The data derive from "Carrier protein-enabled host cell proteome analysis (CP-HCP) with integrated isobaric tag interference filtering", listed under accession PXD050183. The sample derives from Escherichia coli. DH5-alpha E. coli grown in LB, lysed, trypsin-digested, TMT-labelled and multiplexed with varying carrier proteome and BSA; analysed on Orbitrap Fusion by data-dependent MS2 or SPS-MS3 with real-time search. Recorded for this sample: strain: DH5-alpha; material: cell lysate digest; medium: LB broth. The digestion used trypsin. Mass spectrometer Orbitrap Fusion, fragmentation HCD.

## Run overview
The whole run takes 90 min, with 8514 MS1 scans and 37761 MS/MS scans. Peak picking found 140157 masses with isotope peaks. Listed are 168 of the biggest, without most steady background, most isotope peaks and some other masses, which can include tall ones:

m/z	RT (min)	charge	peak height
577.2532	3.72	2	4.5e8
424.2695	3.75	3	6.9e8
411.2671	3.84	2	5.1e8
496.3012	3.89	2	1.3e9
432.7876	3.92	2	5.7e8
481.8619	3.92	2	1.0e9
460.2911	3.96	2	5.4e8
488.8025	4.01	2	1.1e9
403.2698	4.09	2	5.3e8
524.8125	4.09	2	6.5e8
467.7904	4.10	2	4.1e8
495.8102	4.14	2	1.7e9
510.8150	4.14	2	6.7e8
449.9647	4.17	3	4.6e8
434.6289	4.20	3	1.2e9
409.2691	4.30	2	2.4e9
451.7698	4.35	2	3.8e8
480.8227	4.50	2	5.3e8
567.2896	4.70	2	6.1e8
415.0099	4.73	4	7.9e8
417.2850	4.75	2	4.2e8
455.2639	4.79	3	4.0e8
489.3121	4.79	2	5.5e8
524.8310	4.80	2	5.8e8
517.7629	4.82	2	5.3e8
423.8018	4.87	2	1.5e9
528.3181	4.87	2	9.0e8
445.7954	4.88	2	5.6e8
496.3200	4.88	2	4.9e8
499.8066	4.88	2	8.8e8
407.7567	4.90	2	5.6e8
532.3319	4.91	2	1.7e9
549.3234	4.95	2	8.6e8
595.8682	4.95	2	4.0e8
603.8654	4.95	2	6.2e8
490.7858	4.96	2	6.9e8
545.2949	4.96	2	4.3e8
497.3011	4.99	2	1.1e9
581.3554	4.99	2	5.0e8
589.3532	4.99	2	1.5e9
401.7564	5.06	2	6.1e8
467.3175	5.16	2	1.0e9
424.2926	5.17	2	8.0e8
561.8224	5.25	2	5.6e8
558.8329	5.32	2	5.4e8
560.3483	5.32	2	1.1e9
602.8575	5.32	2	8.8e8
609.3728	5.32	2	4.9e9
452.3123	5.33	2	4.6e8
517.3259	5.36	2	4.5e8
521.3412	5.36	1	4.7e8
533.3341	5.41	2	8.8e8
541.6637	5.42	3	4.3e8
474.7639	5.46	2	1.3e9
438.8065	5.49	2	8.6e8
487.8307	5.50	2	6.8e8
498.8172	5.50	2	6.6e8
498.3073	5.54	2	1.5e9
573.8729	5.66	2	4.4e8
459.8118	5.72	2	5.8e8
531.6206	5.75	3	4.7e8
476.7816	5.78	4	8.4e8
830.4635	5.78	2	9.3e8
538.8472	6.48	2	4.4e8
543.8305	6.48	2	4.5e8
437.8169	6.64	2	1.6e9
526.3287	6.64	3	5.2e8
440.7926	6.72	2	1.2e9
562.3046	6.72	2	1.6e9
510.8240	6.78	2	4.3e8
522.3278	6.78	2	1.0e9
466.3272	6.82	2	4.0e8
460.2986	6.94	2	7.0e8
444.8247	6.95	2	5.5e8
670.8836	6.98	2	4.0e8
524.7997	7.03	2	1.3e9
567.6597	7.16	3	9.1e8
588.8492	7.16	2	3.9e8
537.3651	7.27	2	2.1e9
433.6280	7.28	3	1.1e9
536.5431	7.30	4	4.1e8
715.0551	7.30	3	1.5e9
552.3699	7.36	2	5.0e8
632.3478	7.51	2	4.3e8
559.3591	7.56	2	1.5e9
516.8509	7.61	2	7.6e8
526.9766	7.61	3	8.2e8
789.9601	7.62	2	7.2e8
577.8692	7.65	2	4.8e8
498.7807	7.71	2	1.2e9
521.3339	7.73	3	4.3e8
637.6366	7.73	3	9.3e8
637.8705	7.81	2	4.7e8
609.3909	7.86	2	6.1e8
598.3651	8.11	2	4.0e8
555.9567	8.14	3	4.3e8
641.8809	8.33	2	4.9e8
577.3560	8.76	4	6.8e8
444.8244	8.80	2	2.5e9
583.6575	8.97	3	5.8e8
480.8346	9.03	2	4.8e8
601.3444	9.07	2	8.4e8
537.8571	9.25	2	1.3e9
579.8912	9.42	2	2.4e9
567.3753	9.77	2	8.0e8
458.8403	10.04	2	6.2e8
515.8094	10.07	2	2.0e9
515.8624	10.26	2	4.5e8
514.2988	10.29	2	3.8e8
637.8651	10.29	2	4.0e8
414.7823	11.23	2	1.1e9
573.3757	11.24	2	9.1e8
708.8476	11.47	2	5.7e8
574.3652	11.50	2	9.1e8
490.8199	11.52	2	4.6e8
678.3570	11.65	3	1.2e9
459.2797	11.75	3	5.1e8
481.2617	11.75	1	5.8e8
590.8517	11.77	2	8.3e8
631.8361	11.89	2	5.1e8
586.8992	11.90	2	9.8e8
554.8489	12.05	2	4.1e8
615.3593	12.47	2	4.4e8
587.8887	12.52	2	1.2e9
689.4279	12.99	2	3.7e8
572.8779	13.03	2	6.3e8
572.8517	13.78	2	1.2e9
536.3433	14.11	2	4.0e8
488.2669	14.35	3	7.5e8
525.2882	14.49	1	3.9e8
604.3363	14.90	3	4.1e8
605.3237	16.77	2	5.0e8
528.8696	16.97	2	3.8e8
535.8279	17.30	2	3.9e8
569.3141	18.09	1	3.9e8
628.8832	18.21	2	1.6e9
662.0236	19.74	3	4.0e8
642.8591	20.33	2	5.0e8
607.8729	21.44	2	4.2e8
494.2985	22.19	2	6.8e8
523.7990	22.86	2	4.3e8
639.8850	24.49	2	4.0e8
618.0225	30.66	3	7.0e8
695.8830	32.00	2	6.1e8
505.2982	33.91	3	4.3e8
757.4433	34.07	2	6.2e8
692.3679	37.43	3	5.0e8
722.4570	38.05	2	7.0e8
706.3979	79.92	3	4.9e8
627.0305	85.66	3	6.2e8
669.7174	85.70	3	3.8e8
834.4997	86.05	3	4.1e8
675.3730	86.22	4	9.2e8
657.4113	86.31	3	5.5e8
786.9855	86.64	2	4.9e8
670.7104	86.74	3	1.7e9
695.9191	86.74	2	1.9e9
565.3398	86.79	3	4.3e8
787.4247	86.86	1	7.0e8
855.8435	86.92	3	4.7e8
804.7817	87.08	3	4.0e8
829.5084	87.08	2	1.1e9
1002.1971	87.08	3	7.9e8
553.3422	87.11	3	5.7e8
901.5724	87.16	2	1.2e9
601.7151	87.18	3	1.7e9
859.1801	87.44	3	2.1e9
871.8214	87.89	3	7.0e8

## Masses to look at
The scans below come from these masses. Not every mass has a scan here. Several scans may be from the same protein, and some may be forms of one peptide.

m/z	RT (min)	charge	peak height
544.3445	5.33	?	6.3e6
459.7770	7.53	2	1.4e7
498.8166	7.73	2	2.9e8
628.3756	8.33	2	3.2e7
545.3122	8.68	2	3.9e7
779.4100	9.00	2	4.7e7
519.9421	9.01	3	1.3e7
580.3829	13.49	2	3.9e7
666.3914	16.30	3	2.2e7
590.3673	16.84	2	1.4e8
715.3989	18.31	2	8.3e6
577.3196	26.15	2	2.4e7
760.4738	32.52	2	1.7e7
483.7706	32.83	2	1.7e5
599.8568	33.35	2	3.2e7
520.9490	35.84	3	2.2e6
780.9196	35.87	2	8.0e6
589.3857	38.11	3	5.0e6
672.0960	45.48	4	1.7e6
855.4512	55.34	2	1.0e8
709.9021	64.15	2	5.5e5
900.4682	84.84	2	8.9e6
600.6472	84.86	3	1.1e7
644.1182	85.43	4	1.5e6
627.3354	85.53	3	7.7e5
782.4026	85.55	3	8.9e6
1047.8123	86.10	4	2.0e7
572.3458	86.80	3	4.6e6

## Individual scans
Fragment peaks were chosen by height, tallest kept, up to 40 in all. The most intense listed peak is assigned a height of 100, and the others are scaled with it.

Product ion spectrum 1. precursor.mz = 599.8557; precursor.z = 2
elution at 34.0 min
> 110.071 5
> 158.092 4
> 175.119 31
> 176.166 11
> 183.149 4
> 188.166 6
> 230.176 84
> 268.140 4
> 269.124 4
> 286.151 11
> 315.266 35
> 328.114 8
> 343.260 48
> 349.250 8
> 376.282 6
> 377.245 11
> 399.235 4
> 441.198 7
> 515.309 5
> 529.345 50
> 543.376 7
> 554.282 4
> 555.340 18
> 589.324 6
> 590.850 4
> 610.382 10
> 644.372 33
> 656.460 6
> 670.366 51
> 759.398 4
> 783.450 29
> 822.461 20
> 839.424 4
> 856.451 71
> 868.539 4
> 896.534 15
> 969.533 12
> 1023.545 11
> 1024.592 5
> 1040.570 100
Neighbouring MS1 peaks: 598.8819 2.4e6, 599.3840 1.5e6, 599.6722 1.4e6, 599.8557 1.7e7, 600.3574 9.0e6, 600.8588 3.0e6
Assignments:
m/z 175.12: y1 +R
m/z 529.35: y4 +LLQ
m/z 644.37: y5 +D
m/z 759.40: y6 +D
m/z 856.45: y7 +P
m/z 343.26: b1 +(tmt)-L
m/z 555.34: b3 +PD
m/z 670.37: b4 +D
m/z 783.45: b5 +L
m/z 896.53: b6 +L
m/z 1024.59: b7 +Q
m/z 158.09: y1-17
m/z 286.15: y2-17
m/z 399.24: y3-17
m/z 839.42: y7-17
m/z 315.27: a1
m/z 868.54: a6
m/z 590.85: precursor-18(2+)
m/z 328.11: internal PDD
m/z 441.20: internal PDDL
m/z 554.28: internal PDDLL
First choice: (tmt)-LPDDLLQR
Reliability: very strong

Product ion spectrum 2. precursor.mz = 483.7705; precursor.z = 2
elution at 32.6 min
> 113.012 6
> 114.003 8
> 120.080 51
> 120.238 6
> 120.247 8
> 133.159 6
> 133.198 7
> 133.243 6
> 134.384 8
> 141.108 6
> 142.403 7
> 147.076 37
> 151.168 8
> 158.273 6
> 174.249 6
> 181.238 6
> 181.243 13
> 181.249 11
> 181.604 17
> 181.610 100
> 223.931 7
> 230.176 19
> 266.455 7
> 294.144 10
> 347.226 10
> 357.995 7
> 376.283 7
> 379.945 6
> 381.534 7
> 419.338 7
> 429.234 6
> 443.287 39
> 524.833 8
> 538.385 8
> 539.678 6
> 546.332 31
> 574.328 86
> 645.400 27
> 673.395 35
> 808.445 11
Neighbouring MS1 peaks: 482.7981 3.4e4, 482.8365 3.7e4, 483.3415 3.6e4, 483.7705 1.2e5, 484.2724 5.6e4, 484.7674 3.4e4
Assignments:
m/z 147.08: y1 +Q
m/z 294.14: y2 +F
m/z 443.29: b3 +(tmt)-GVG
m/z 574.33: b4 +M
m/z 673.40: b5 +V
m/z 546.33: a4
m/z 645.40: a5
m/z 120.08: F immonium
First choice: (tmt)-GVGMVFQ
Reliability: moderate

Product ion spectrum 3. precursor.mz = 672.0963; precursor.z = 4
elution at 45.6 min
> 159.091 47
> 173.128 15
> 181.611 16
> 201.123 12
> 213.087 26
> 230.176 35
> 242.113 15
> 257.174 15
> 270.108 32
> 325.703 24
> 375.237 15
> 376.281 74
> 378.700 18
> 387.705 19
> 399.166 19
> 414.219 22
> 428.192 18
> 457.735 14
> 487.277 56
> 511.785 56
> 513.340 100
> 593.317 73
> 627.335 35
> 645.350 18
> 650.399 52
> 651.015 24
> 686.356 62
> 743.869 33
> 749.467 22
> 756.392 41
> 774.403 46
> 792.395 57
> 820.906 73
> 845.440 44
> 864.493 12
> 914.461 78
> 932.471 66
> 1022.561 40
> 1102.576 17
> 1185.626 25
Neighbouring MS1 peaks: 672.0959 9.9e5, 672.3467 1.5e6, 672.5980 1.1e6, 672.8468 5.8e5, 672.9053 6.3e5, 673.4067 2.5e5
Assignments:
m/z 376.28: y1 +K(tmt)
m/z 513.34: y2 +H
m/z 257.17: y2(2+)
m/z 650.40: y3 +H
m/z 325.70: y3(2+)
m/z 749.47: y4 +V
m/z 375.24: y4(2+)
m/z 864.49: y5 +D
m/z 1022.56: y7 +GT
m/z 511.79: y7(2+)
m/z 1185.63: y8 +Y
m/z 593.32: y8(2+)
m/z 686.36: y9(2+) +W
m/z 743.87: y10(2+) +D
m/z 792.40: y11(2+) +P
m/z 820.91: y12(2+) +G
m/z 487.28: b3 +(tmt)-AGE
m/z 774.40: b5 +WT
m/z 845.44: b6 +A
m/z 932.47: b7 +S
m/z 1102.58: b9 +IG
m/z 756.39: b5-18
m/z 914.46: b7-18
m/z 173.13: internal SI-28
m/z 201.12: internal SI
m/z 213.09: internal PD
m/z 270.11: internal GPD
m/z 399.17: internal PDW
m/z 159.09: W immonium
First choice: (tmt)-AGEWTASIGPDWYGTDVHHK(tmt)
Reliability: very strong

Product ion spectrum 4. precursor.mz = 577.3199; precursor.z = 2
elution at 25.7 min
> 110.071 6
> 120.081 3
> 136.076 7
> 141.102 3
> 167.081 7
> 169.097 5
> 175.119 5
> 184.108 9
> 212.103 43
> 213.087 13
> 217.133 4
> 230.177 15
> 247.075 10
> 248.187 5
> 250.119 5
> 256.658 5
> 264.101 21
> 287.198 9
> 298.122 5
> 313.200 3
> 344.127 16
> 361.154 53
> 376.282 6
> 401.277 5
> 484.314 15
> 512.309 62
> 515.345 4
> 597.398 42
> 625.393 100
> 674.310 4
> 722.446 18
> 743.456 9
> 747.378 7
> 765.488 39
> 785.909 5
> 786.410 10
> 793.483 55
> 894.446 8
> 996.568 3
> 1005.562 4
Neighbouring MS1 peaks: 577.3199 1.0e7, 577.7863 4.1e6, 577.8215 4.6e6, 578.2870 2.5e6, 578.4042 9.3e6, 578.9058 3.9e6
Assignments:
m/z 264.10: y2 +NM
m/z 361.15: y3 +P
m/z 287.20: b1 +(tmt)-G
m/z 512.31: b3 +PQ
m/z 625.39: b4 +L
m/z 722.45: b5 +P
m/z 793.48: b6 +A
m/z 247.08: y2-17
m/z 344.13: y3-17
m/z 484.31: a3
m/z 597.40: a4
m/z 765.49: a6
m/z 141.10: internal PA-28
m/z 169.10: internal PA
m/z 184.11: internal PN-28
m/z 212.10: internal PN
First choice: (tmt)-GPQLPAPNM
Reliability: very strong

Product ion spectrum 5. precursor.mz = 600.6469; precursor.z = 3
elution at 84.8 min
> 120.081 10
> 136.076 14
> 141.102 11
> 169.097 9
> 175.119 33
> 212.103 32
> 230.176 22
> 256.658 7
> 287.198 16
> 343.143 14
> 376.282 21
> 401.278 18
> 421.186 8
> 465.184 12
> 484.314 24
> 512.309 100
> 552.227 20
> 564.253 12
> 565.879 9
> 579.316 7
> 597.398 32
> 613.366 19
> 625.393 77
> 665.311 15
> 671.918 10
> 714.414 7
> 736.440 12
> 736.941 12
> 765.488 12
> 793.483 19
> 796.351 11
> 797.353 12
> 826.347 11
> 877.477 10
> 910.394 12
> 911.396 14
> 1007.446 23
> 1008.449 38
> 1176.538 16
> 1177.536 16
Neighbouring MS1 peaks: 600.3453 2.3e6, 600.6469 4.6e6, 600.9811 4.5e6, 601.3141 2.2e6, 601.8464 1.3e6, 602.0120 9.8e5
Relative to scan 4, this peptide measures about 646.29 Da heavier. Recurring here: that scan's b4 and b6. Moved by the same mass: that scan's y2 to 910.39 (y7 here), y3 to 1007.45 (y8 here).
Assignments:
m/z 175.12: y1 +R
m/z 421.19: y3 +MD
m/z 552.23: y4 +M
m/z 665.31: y5 +L
m/z 796.35: y6 +M
m/z 910.39: y7 +N
m/z 1007.45: y8 +P
m/z 625.39: b4
m/z 793.48: b6 +PA
m/z 141.10: internal PA-28
m/z 169.10: internal PA
m/z 212.10: internal PN
m/z 343.14: internal PNM
m/z 797.35: y6 M+1
First choice: (tmt)-GPQLPAPNMLMMDR
Reliability: very strong

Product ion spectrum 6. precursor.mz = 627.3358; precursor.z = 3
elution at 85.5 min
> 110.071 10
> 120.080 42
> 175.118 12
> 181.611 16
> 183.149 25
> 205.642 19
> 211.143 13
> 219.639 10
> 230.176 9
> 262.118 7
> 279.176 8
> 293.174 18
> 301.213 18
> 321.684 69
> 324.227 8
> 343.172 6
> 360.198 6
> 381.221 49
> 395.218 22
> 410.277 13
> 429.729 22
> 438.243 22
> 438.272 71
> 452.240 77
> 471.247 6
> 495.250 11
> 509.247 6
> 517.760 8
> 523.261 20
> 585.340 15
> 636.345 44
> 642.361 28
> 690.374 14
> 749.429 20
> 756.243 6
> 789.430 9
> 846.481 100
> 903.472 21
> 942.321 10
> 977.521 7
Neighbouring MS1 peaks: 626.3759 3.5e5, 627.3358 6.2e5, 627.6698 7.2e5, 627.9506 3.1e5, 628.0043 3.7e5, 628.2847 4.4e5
Assignments:
m/z 175.12: y1 +R
m/z 360.20: y3 +NA
m/z 523.26: y4 +Y
m/z 636.35: y5 +L
m/z 749.43: y6 +I
m/z 846.48: y7 +P
m/z 977.52: y8 +M
m/z 301.21: b1 +(tmt)-A
m/z 438.27: b2 +H
m/z 219.64: b2(2+)
m/z 585.34: b3 +F
m/z 293.17: b3(2+)
m/z 642.36: b4 +G
m/z 321.68: b4(2+)
m/z 789.43: b5 +F
m/z 395.22: b5(2+)
m/z 903.47: b6 +N
m/z 452.24: b6(2+)
m/z 517.76: b7(2+) +M
m/z 343.17: y3-17
m/z 509.25: b7-17(2+)
m/z 410.28: a2
m/z 183.15: internal PI-28
m/z 211.14: internal PI
m/z 262.12: internal FN
m/z 324.23: internal PIL
m/z 110.07: H immonium
m/z 120.08: F immonium
First choice: (tmt)-AHFGFNMPILYNAR
Reliability: very strong

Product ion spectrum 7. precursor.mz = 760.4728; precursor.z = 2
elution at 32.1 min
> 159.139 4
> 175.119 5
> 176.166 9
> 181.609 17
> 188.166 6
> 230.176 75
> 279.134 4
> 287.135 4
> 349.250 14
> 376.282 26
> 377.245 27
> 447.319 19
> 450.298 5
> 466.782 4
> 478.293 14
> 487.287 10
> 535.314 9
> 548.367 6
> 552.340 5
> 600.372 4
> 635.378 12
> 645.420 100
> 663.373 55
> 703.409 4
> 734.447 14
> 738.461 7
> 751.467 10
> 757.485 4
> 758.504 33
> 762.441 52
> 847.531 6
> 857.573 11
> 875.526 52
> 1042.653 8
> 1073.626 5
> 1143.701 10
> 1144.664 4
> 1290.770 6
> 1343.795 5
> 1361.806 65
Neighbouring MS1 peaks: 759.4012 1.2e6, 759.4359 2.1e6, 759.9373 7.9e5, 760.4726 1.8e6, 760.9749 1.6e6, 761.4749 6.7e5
Assignments:
m/z 376.28: y1 +K(tmt)
m/z 447.32: y2 +A
m/z 548.37: y3 +T
m/z 645.42: y4 +P
m/z 758.50: y5 +L
m/z 857.57: y6 +V
m/z 1042.65: y8 +GQ
m/z 1143.70: y9 +T
m/z 377.25: b1 +(tmt)-F
m/z 478.29: b2 +T
m/z 535.31: b3 +G
m/z 663.37: b4 +Q
m/z 762.44: b5 +V
m/z 875.53: b6 +L
m/z 1073.63: b8 +PT
m/z 1144.66: b9 +A
m/z 349.25: a1
m/z 450.30: a2
m/z 635.38: a4
m/z 734.45: a5
m/z 847.53: a6
m/z 751.47: precursor-18(2+)
First choice: (tmt)-FTGQVLPTAK(tmt)
Reliability: very strong

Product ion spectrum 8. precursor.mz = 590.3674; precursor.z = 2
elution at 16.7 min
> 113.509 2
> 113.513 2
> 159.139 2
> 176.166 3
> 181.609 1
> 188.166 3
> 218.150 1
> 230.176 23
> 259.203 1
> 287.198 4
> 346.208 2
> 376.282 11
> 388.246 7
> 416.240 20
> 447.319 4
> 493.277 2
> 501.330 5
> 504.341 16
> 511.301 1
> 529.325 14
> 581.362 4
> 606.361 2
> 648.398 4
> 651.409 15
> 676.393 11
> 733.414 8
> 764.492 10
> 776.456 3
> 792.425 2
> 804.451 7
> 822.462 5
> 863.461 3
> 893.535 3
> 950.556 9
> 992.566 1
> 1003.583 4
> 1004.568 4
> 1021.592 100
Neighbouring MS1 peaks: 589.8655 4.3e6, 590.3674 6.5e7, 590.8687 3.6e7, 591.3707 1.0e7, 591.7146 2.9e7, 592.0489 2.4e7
Assignments:
m/z 376.28: y1 +K(tmt)
m/z 447.32: y2 +A
m/z 504.34: y3 +G
m/z 651.41: y4 +F
m/z 764.49: y5 +L
m/z 893.54: y6 +E
m/z 287.20: b1 +(tmt)-G
m/z 416.24: b2 +E
m/z 529.33: b3 +L
m/z 676.39: b4 +F
m/z 733.41: b5 +G
m/z 804.45: b6 +A
m/z 259.20: a1
m/z 388.25: a2
m/z 501.33: a3
m/z 648.40: a4
m/z 776.46: a6
m/z 581.36: precursor-18(2+)
First choice: (tmt)-GELFGAK(tmt)
Reliability: very strong

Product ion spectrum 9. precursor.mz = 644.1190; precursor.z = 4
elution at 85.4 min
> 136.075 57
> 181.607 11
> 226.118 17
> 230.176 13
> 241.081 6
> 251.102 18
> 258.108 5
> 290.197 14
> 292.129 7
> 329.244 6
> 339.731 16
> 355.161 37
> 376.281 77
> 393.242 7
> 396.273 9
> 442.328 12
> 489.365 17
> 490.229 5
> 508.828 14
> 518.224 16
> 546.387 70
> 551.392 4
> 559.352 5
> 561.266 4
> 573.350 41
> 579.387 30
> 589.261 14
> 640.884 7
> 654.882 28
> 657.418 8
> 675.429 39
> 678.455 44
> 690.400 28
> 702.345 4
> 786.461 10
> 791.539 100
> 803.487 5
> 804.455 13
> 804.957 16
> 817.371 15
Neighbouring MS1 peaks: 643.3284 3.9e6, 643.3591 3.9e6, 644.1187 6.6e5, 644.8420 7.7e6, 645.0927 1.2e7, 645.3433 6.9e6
Assignments:
m/z 376.28: y1 +K(tmt)
m/z 489.37: y2 +I
m/z 546.39: y3 +G
m/z 675.43: y4 +E
m/z 803.49: y5 +Q
m/z 329.24: b1 +(tmt)-V
m/z 442.33: b2 +L
m/z 579.39: b3 +H
m/z 290.20: b3(2+)
m/z 678.46: b4 +V
m/z 339.73: b4(2+)
m/z 791.54: b5 +I
m/z 396.27: b5(2+)
m/z 508.83: b7(2+) +PQ
m/z 573.35: b8(2+) +E
m/z 654.88: b9(2+) +Y
m/z 690.40: b10(2+) +A
m/z 804.46: b12(2+) +ID
m/z 657.42: y4-18
m/z 786.46: y5-17
m/z 393.24: y5-18(2+)
m/z 551.39: a3
m/z 226.12: internal PQ
m/z 258.11: internal QE
m/z 292.13: internal YQ
m/z 136.08: Y immonium
m/z 804.96: b12(2+) M+1
First choice: (tmt)-VLHVIPQEYAIDYQEGIK(tmt)
Reliability: very strong

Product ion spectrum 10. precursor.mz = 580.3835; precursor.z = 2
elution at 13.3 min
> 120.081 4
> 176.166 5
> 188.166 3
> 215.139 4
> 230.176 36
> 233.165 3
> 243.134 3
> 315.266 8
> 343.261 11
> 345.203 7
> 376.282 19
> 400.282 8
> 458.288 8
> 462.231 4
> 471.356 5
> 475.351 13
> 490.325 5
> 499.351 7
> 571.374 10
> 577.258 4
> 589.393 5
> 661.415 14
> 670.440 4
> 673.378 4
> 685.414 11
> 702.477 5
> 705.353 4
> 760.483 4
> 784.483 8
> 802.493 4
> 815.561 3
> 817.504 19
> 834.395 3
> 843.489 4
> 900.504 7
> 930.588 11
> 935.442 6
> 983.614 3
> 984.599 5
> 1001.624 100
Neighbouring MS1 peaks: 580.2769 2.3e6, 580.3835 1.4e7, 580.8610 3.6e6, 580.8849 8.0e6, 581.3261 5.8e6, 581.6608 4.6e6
Assignments:
m/z 376.28: y1 +K(tmt)
m/z 475.35: y2 +V
m/z 661.42: y4 +GE
m/z 760.48: y5 +V
m/z 817.50: y6 +G
m/z 343.26: b1 +(tmt)-L
m/z 400.28: b2 +G
m/z 499.35: b3 +V
m/z 685.41: b5 +GE
m/z 784.48: b6 +V
m/z 315.27: a1
m/z 471.36: a3
m/z 571.37: precursor-18(2+)
First choice: (tmt)-LGVGEVK(tmt)
Reliability: strong

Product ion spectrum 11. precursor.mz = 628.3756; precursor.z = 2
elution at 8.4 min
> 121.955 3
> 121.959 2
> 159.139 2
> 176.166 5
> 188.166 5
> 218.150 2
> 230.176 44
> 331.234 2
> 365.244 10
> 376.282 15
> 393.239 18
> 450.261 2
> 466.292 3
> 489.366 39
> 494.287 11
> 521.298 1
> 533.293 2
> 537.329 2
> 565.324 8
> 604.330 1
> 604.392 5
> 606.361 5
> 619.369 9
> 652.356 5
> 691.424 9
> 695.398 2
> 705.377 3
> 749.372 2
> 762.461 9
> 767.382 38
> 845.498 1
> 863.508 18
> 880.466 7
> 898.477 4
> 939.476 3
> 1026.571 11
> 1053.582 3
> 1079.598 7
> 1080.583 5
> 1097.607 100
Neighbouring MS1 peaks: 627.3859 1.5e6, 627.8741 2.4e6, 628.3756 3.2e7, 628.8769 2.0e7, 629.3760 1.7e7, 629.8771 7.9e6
Assignments:
m/z 376.28: y1 +K(tmt)
m/z 489.37: y2 +L
m/z 604.39: y3 +D
m/z 691.42: y4 +S
m/z 762.46: y5 +A
m/z 863.51: y6 +T
m/z 393.24: b1 +(tmt)-Y
m/z 494.29: b2 +T
m/z 565.32: b3 +A
m/z 652.36: b4 +S
m/z 767.38: b5 +D
m/z 880.47: b6 +L
m/z 845.50: y6-18
m/z 749.37: b5-18
m/z 365.24: a1
m/z 466.29: a2
m/z 537.33: a3
m/z 619.37: precursor-18(2+)
First choice: (tmt)-YTASDLK(tmt)
Reliability: very strong

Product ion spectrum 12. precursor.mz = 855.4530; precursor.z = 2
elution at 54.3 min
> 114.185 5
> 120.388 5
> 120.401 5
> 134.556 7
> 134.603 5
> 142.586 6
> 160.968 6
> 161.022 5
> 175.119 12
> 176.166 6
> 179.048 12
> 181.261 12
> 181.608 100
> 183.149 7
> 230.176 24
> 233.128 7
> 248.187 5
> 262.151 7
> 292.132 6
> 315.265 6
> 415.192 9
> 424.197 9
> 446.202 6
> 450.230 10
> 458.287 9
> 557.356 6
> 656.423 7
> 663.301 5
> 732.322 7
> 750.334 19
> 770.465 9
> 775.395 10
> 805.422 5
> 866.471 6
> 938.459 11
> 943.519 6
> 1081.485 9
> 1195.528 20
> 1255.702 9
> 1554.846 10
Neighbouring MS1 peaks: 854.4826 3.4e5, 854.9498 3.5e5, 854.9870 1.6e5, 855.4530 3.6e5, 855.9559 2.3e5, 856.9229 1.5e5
Assignments: nothing assigned
First choice: no confident match

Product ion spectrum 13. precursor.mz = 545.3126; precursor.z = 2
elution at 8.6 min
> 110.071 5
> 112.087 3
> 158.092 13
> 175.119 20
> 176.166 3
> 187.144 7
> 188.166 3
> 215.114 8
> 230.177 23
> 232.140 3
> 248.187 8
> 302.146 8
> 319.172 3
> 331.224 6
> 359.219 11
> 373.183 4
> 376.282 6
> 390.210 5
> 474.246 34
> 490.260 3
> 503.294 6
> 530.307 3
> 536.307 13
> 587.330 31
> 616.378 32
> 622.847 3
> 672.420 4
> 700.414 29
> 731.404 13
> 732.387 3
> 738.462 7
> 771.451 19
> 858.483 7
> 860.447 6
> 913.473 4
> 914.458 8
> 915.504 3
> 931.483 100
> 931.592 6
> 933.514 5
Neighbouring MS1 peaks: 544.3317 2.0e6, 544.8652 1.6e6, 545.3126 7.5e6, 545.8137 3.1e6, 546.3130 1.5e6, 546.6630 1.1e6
Assignments:
m/z 175.12: y1 +R
m/z 232.14: y2 +G
m/z 319.17: y3 +S
m/z 390.21: y4 +A
m/z 503.29: y5 +L
m/z 616.38: y6 +L
m/z 731.40: y7 +D
m/z 359.22: b1 +(tmt)-E
m/z 474.25: b2 +D
m/z 587.33: b3 +L
m/z 700.41: b4 +L
m/z 771.45: b5 +A
m/z 858.48: b6 +S
m/z 915.50: b7 +G
m/z 158.09: y1-17
m/z 215.11: y2-17
m/z 302.15: y3-17
m/z 373.18: y4-17
m/z 331.22: a1
m/z 672.42: a4
m/z 536.31: precursor-18(2+)
m/z 112.09: R-17 immonium
First choice: (tmt)-EDLLASGR
Reliability: very strong

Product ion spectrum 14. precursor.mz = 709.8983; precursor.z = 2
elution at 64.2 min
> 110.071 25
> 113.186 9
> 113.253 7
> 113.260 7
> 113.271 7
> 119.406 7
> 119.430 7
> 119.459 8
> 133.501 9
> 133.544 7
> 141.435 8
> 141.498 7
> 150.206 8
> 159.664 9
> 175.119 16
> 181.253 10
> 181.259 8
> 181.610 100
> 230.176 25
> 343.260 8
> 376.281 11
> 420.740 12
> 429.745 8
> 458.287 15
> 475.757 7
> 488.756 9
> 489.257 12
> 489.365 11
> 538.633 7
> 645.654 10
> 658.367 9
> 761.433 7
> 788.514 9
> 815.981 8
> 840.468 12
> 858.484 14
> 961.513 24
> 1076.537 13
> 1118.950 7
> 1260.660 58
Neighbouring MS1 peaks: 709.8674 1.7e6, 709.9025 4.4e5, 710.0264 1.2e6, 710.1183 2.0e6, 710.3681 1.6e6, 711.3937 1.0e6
Assignments:
m/z 175.12: y1 +R
m/z 761.43: y7
m/z 961.51: y9 +AE
m/z 1076.54: y10 +D
m/z 343.26: b1 +(tmt)-I
m/z 458.29: b2 +D
m/z 658.37: b4 +AE
m/z 858.48: b6 +LS
m/z 840.47: b6-18
First choice: (tmt)-IDAELSMAALR
Reliability: moderate

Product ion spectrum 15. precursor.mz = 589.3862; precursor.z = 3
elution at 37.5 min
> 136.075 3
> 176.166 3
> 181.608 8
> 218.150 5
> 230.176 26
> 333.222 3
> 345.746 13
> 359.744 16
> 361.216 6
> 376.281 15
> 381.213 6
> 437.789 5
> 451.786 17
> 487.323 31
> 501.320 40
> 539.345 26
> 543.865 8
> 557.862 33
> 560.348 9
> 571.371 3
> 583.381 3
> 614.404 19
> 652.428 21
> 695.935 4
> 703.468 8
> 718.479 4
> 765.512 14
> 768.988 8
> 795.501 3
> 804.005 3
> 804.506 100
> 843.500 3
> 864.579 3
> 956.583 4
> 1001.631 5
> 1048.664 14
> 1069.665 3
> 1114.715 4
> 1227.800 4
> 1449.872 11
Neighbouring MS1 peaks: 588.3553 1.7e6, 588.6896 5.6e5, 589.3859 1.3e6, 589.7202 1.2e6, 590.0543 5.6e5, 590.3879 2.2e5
Assignments:
m/z 376.28: y1 +K(tmt)
m/z 539.35: y2 +Y
m/z 652.43: y3 +L
m/z 765.51: y4 +I
m/z 864.58: y5 +V
m/z 1048.66: y7 +PS
m/z 703.47: y8(2+) +K(tmt)
m/z 361.22: b1 +(tmt)-M
m/z 718.48: b2 +K(tmt)
m/z 359.74: b2(2+)
m/z 451.79: b4(2+) +PS
m/z 1001.63: b5 +V
m/z 501.32: b5(2+)
m/z 1114.72: b6 +I
m/z 557.86: b6(2+)
m/z 1227.80: b7 +L
m/z 614.40: b7(2+)
m/z 695.94: b8(2+) +Y
m/z 333.22: a1
m/z 583.38: precursor-18(3+)
m/z 136.08: Y immonium
First choice: (tmt)-MK(tmt)PSVILYK(tmt)
Reliability: very strong

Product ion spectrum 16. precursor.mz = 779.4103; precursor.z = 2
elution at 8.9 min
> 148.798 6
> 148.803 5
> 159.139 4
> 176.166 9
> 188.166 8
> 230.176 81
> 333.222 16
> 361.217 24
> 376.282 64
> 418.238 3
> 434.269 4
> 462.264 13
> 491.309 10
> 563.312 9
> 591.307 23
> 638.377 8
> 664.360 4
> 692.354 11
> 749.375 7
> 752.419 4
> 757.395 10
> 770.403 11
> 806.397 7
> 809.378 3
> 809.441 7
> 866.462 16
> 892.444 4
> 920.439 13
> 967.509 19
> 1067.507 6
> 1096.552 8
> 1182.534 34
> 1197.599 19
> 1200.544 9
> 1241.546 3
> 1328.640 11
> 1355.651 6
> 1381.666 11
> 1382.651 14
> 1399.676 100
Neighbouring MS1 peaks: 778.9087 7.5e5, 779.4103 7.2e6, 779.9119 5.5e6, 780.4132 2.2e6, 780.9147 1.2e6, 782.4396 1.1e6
Assignments:
m/z 376.28: y1 +K(tmt)
m/z 491.31: y2 +D
m/z 638.38: y3 +F
m/z 752.42: y4 +N
m/z 809.44: y5 +G
m/z 866.46: y6 +G
m/z 967.51: y7 +T
m/z 1096.55: y8 +E
m/z 1197.60: y9 +T
m/z 361.22: b1 +(tmt)-M
m/z 462.26: b2 +T
m/z 591.31: b3 +E
m/z 692.35: b4 +T
m/z 749.38: b5 +G
m/z 806.40: b6 +G
m/z 920.44: b7 +N
m/z 1067.51: b8 +F
m/z 1182.53: b9 +D
m/z 333.22: a1
m/z 434.27: a2
m/z 563.31: a3
m/z 664.36: a4
m/z 892.44: a7
m/z 770.40: precursor-18(2+)
First choice: (tmt)-MTETGGNFDK(tmt)
Reliability: very strong

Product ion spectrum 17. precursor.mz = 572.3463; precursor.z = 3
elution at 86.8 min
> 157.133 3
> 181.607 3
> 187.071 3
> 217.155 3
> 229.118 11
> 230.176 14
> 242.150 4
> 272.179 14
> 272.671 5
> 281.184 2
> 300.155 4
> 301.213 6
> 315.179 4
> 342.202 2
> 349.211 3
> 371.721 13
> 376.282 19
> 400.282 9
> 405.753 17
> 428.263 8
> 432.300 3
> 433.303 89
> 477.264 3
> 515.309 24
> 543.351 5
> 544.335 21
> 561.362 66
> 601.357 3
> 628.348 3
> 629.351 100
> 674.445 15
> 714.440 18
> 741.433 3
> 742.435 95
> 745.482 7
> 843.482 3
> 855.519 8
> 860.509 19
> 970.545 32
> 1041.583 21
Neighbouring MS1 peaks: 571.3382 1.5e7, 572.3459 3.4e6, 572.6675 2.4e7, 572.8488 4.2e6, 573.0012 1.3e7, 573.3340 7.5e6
Assignments:
m/z 376.28: y1 +K(tmt)
m/z 433.30: y2 +G
m/z 217.16: y2(2+)
m/z 561.36: y3 +Q
m/z 281.18: y3(2+)
m/z 674.45: y4 +L
m/z 745.48: y5 +A
m/z 860.51: y6 +D
m/z 301.21: b1 +(tmt)-A
m/z 400.28: b2 +V
m/z 515.31: b3 +D
m/z 629.35: b4 +N
m/z 742.44: b5 +L
m/z 855.52: b6 +I
m/z 970.55: b7 +D
m/z 1041.58: b8 +A
m/z 543.35: y3-18
m/z 544.34: y3-17
m/z 272.67: y3-17(2+)
m/z 843.48: y6-17
m/z 601.36: a4
m/z 714.44: a5
First choice: (tmt)-AVDNLIDALQGK(tmt)
Reliability: very strong

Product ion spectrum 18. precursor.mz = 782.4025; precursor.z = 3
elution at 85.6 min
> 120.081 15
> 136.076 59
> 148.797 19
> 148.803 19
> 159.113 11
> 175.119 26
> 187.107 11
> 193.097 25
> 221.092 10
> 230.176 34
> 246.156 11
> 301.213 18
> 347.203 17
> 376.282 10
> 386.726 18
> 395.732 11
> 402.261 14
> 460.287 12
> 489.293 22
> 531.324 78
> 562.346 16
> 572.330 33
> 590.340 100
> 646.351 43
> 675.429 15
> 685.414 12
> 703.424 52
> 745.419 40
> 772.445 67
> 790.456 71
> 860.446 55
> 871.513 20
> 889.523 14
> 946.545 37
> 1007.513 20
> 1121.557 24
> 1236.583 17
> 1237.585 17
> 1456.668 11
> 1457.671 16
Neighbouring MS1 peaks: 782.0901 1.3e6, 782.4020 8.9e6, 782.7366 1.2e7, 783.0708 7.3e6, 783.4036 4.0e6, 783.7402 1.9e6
Assignments:
m/z 175.12: y1 +R
m/z 246.16: y2 +A
m/z 347.20: y3 +T
m/z 460.29: y4 +L
m/z 531.32: y5 +A
m/z 646.35: y6 +D
m/z 745.42: y7 +V
m/z 860.45: y8 +D
m/z 1007.51: y9 +F
m/z 1121.56: y10 +N
m/z 1236.58: y11 +D
m/z 1456.67: y13 +GY
m/z 590.34: b4
m/z 703.42: b5 +I
m/z 790.46: b6 +S
m/z 889.52: b7 +V
m/z 946.55: b8 +G
m/z 685.41: b5-18
m/z 772.45: b6-18
m/z 871.51: b7-18
m/z 159.11: internal SV-28
m/z 187.11: internal SV
m/z 193.10: internal GY-28
m/z 221.09: internal GY
m/z 120.08: F immonium
m/z 136.08: Y immonium
m/z 1237.59: y11 M+1
m/z 1457.67: y13 M+1
First choice: (tmt)-ATSTISVGYDNFDVDALTAR
Reliability: very strong

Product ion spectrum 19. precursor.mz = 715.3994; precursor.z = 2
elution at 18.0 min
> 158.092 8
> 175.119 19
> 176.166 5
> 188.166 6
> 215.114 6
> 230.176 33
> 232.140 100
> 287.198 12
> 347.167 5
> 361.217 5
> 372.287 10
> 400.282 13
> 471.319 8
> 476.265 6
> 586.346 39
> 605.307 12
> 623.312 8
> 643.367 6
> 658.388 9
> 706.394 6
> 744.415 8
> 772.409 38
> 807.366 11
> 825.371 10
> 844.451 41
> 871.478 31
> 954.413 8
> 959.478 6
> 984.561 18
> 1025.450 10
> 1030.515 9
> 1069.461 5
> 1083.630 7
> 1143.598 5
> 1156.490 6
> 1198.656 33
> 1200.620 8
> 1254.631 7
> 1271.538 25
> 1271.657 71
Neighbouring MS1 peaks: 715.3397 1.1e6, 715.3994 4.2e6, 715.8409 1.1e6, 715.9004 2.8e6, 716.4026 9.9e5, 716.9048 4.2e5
Assignments:
m/z 175.12: y1 +R
m/z 232.14: y2 +G
m/z 347.17: y3 +D
m/z 658.39: y6 +VLV
m/z 844.45: y8 +GE
m/z 959.48: y9 +D
m/z 1030.52: y10 +A
m/z 1143.60: y11 +L
m/z 400.28: b2 +(tmt)-GL
m/z 471.32: b3 +A
m/z 586.35: b4 +D
m/z 643.37: b5 +G
m/z 772.41: b6 +E
m/z 871.48: b7 +V
m/z 984.56: b8 +L
m/z 1083.63: b9 +V
m/z 1198.66: b10 +D
m/z 158.09: y1-17
m/z 215.11: y2-17
m/z 372.29: a2
m/z 744.42: a6
m/z 706.39: precursor-18(2+)
First choice: (tmt)-GLADGEVLVDGR
Reliability: very strong

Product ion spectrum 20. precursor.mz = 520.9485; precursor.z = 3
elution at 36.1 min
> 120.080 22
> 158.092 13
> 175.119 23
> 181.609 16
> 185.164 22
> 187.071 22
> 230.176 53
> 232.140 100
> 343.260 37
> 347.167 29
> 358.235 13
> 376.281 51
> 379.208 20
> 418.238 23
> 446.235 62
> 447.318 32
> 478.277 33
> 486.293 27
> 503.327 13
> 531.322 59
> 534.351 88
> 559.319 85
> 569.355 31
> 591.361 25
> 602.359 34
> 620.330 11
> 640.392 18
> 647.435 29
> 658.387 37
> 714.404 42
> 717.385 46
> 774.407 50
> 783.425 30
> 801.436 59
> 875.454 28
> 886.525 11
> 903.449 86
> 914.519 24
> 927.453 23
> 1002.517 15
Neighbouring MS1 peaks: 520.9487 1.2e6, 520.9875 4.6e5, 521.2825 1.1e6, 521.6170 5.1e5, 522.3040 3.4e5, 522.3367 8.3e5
Relative to scan 19, the neutral mass is about 131.04 Da heavier. Shared peaks include scan 19's y1, y2, y3 and y6. Shifted by that mass: that scan's b2 to 531.32 (b3 here), b3 to 602.36 (b4 here), b4 to 717.39 (b5 here), b5 to 774.41 (b6 here), b6 to 903.45 (b7 here).
Assignments:
m/z 175.12: y1 +R
m/z 232.14: y2 +G
m/z 347.17: y3 +D
m/z 446.24: y4 +V
m/z 559.32: y5 +L
m/z 658.39: y6 +V
m/z 418.24: b2 +(tmt)-MG
m/z 531.32: b3 +L
m/z 602.36: b4 +A
m/z 717.39: b5 +D
m/z 774.41: b6 +G
m/z 903.45: b7 +E
m/z 1002.52: b8 +V
m/z 158.09: y1-17
m/z 503.33: a3
m/z 875.45: a7
m/z 187.07: internal AD
First choice: (tmt)-MGLADGEVLVDGR
Reliability: very strong

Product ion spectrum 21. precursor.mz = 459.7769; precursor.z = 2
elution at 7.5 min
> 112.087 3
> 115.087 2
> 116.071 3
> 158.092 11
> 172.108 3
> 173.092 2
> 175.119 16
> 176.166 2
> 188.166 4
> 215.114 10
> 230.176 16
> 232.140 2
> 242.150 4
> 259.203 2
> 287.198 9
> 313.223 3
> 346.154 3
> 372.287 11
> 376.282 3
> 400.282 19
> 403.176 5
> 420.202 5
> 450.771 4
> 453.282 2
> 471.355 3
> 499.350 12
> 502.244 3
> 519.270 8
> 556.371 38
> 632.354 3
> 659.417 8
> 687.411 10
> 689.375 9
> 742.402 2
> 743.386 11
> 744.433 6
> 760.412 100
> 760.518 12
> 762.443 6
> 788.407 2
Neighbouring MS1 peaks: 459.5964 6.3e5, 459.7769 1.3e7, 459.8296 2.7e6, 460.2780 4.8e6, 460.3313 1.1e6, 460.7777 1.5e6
Assignments:
m/z 175.12: y1 +R
m/z 232.14: y2 +G
m/z 420.20: y4 +GM
m/z 519.27: y5 +V
m/z 632.35: y6 +I
m/z 400.28: b2 +(tmt)-GI
m/z 499.35: b3 +V
m/z 556.37: b4 +G
m/z 687.41: b5 +M
m/z 744.43: b6 +G
m/z 158.09: y1-17
m/z 215.11: y2-17
m/z 346.15: y3-17
m/z 403.18: y4-17
m/z 502.24: y5-17
m/z 372.29: a2
m/z 471.36: a3
m/z 659.42: a5
m/z 450.77: precursor-18(2+)
m/z 112.09: R-17 immonium
First choice: (tmt)-GIVGMGR
Reliability: very strong

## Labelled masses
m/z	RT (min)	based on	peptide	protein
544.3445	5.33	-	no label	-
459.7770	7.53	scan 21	(tmt)-GIVGMGR	tkrA (or a close relative)
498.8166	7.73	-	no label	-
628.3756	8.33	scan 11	(tmt)-YTASDLK(tmt)	fabA
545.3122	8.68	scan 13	(tmt)-EDLLASGR	fabA
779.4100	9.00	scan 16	(tmt)-MTETGGNFDK(tmt)	fabA
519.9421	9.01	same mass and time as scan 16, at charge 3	(tmt)-MTETGGNFDK(tmt)	fabA
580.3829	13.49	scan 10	(tmt)-LGVGEVK(tmt)	fabA
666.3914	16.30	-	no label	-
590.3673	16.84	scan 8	(tmt)-GELFGAK(tmt)	fabA
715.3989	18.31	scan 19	(tmt)-GLADGEVLVDGR	fabA
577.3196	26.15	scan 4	(tmt)-GPQLPAPNM	fabA
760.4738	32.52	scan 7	(tmt)-FTGQVLPTAK(tmt)	fabA
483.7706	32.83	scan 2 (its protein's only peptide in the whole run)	(tmt)-GVGMVFQ (uncertain)	malK, if the peptide is right (rests on one peptide)
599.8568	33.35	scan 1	(tmt)-LPDDLLQR	tkrA (or a close relative)
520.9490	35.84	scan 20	(tmt)-MGLADGEVLVDGR	fabA
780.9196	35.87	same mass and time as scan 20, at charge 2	(tmt)-MGLADGEVLVDGR	fabA
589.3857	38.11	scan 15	(tmt)-MK(tmt)PSVILYK(tmt)	tkrA (or a close relative)
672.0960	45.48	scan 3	(tmt)-AGEWTASIGPDWYGTDVHHK(tmt)	tkrA (or a close relative)
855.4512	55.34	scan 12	no label	-
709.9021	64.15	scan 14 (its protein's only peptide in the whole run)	(tmt)-IDAELSMAALR (uncertain)	yafV, if the peptide is right (rests on one peptide)
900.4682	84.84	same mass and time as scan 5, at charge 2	(tmt)-GPQLPAPNMLMMDR	fabA
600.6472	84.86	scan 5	(tmt)-GPQLPAPNMLMMDR	fabA
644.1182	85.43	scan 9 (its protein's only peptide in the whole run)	(tmt)-VLHVIPQEYAIDYQEGIK(tmt)	ftsA (rests on one peptide)
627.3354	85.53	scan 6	(tmt)-AHFGFNMPILYNAR	tkrA (or a close relative)
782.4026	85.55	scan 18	(tmt)-ATSTISVGYDNFDVDALTAR	tkrA (or a close relative)
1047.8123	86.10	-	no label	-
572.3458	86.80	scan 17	(tmt)-AVDNLIDALQGK(tmt)	tkrA (or a close relative)

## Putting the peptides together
- Scans 1, 3, 6, 15, 17, 18 and 21: 7 peptides of Glyoxylate/hydroxypyruvate reductase B (tkrA, P58220). These scans cover residues 1-9, 11-18, 69-88, 127-146, 149-155, 164-177 and 301-312 of its 324 residues. Each could also come from a close relative.
- Scans 4, 5, 7, 8, 10, 11, 13, 16, 19 and 20: 10 peptides of 3-hydroxydecanoyl-[acyl-carrier-protein] dehydratase (fabA, P0A6Q4). These scans cover residues 11-39, 43-52, 107-123, 141-153 and 156-162 of its 172 residues.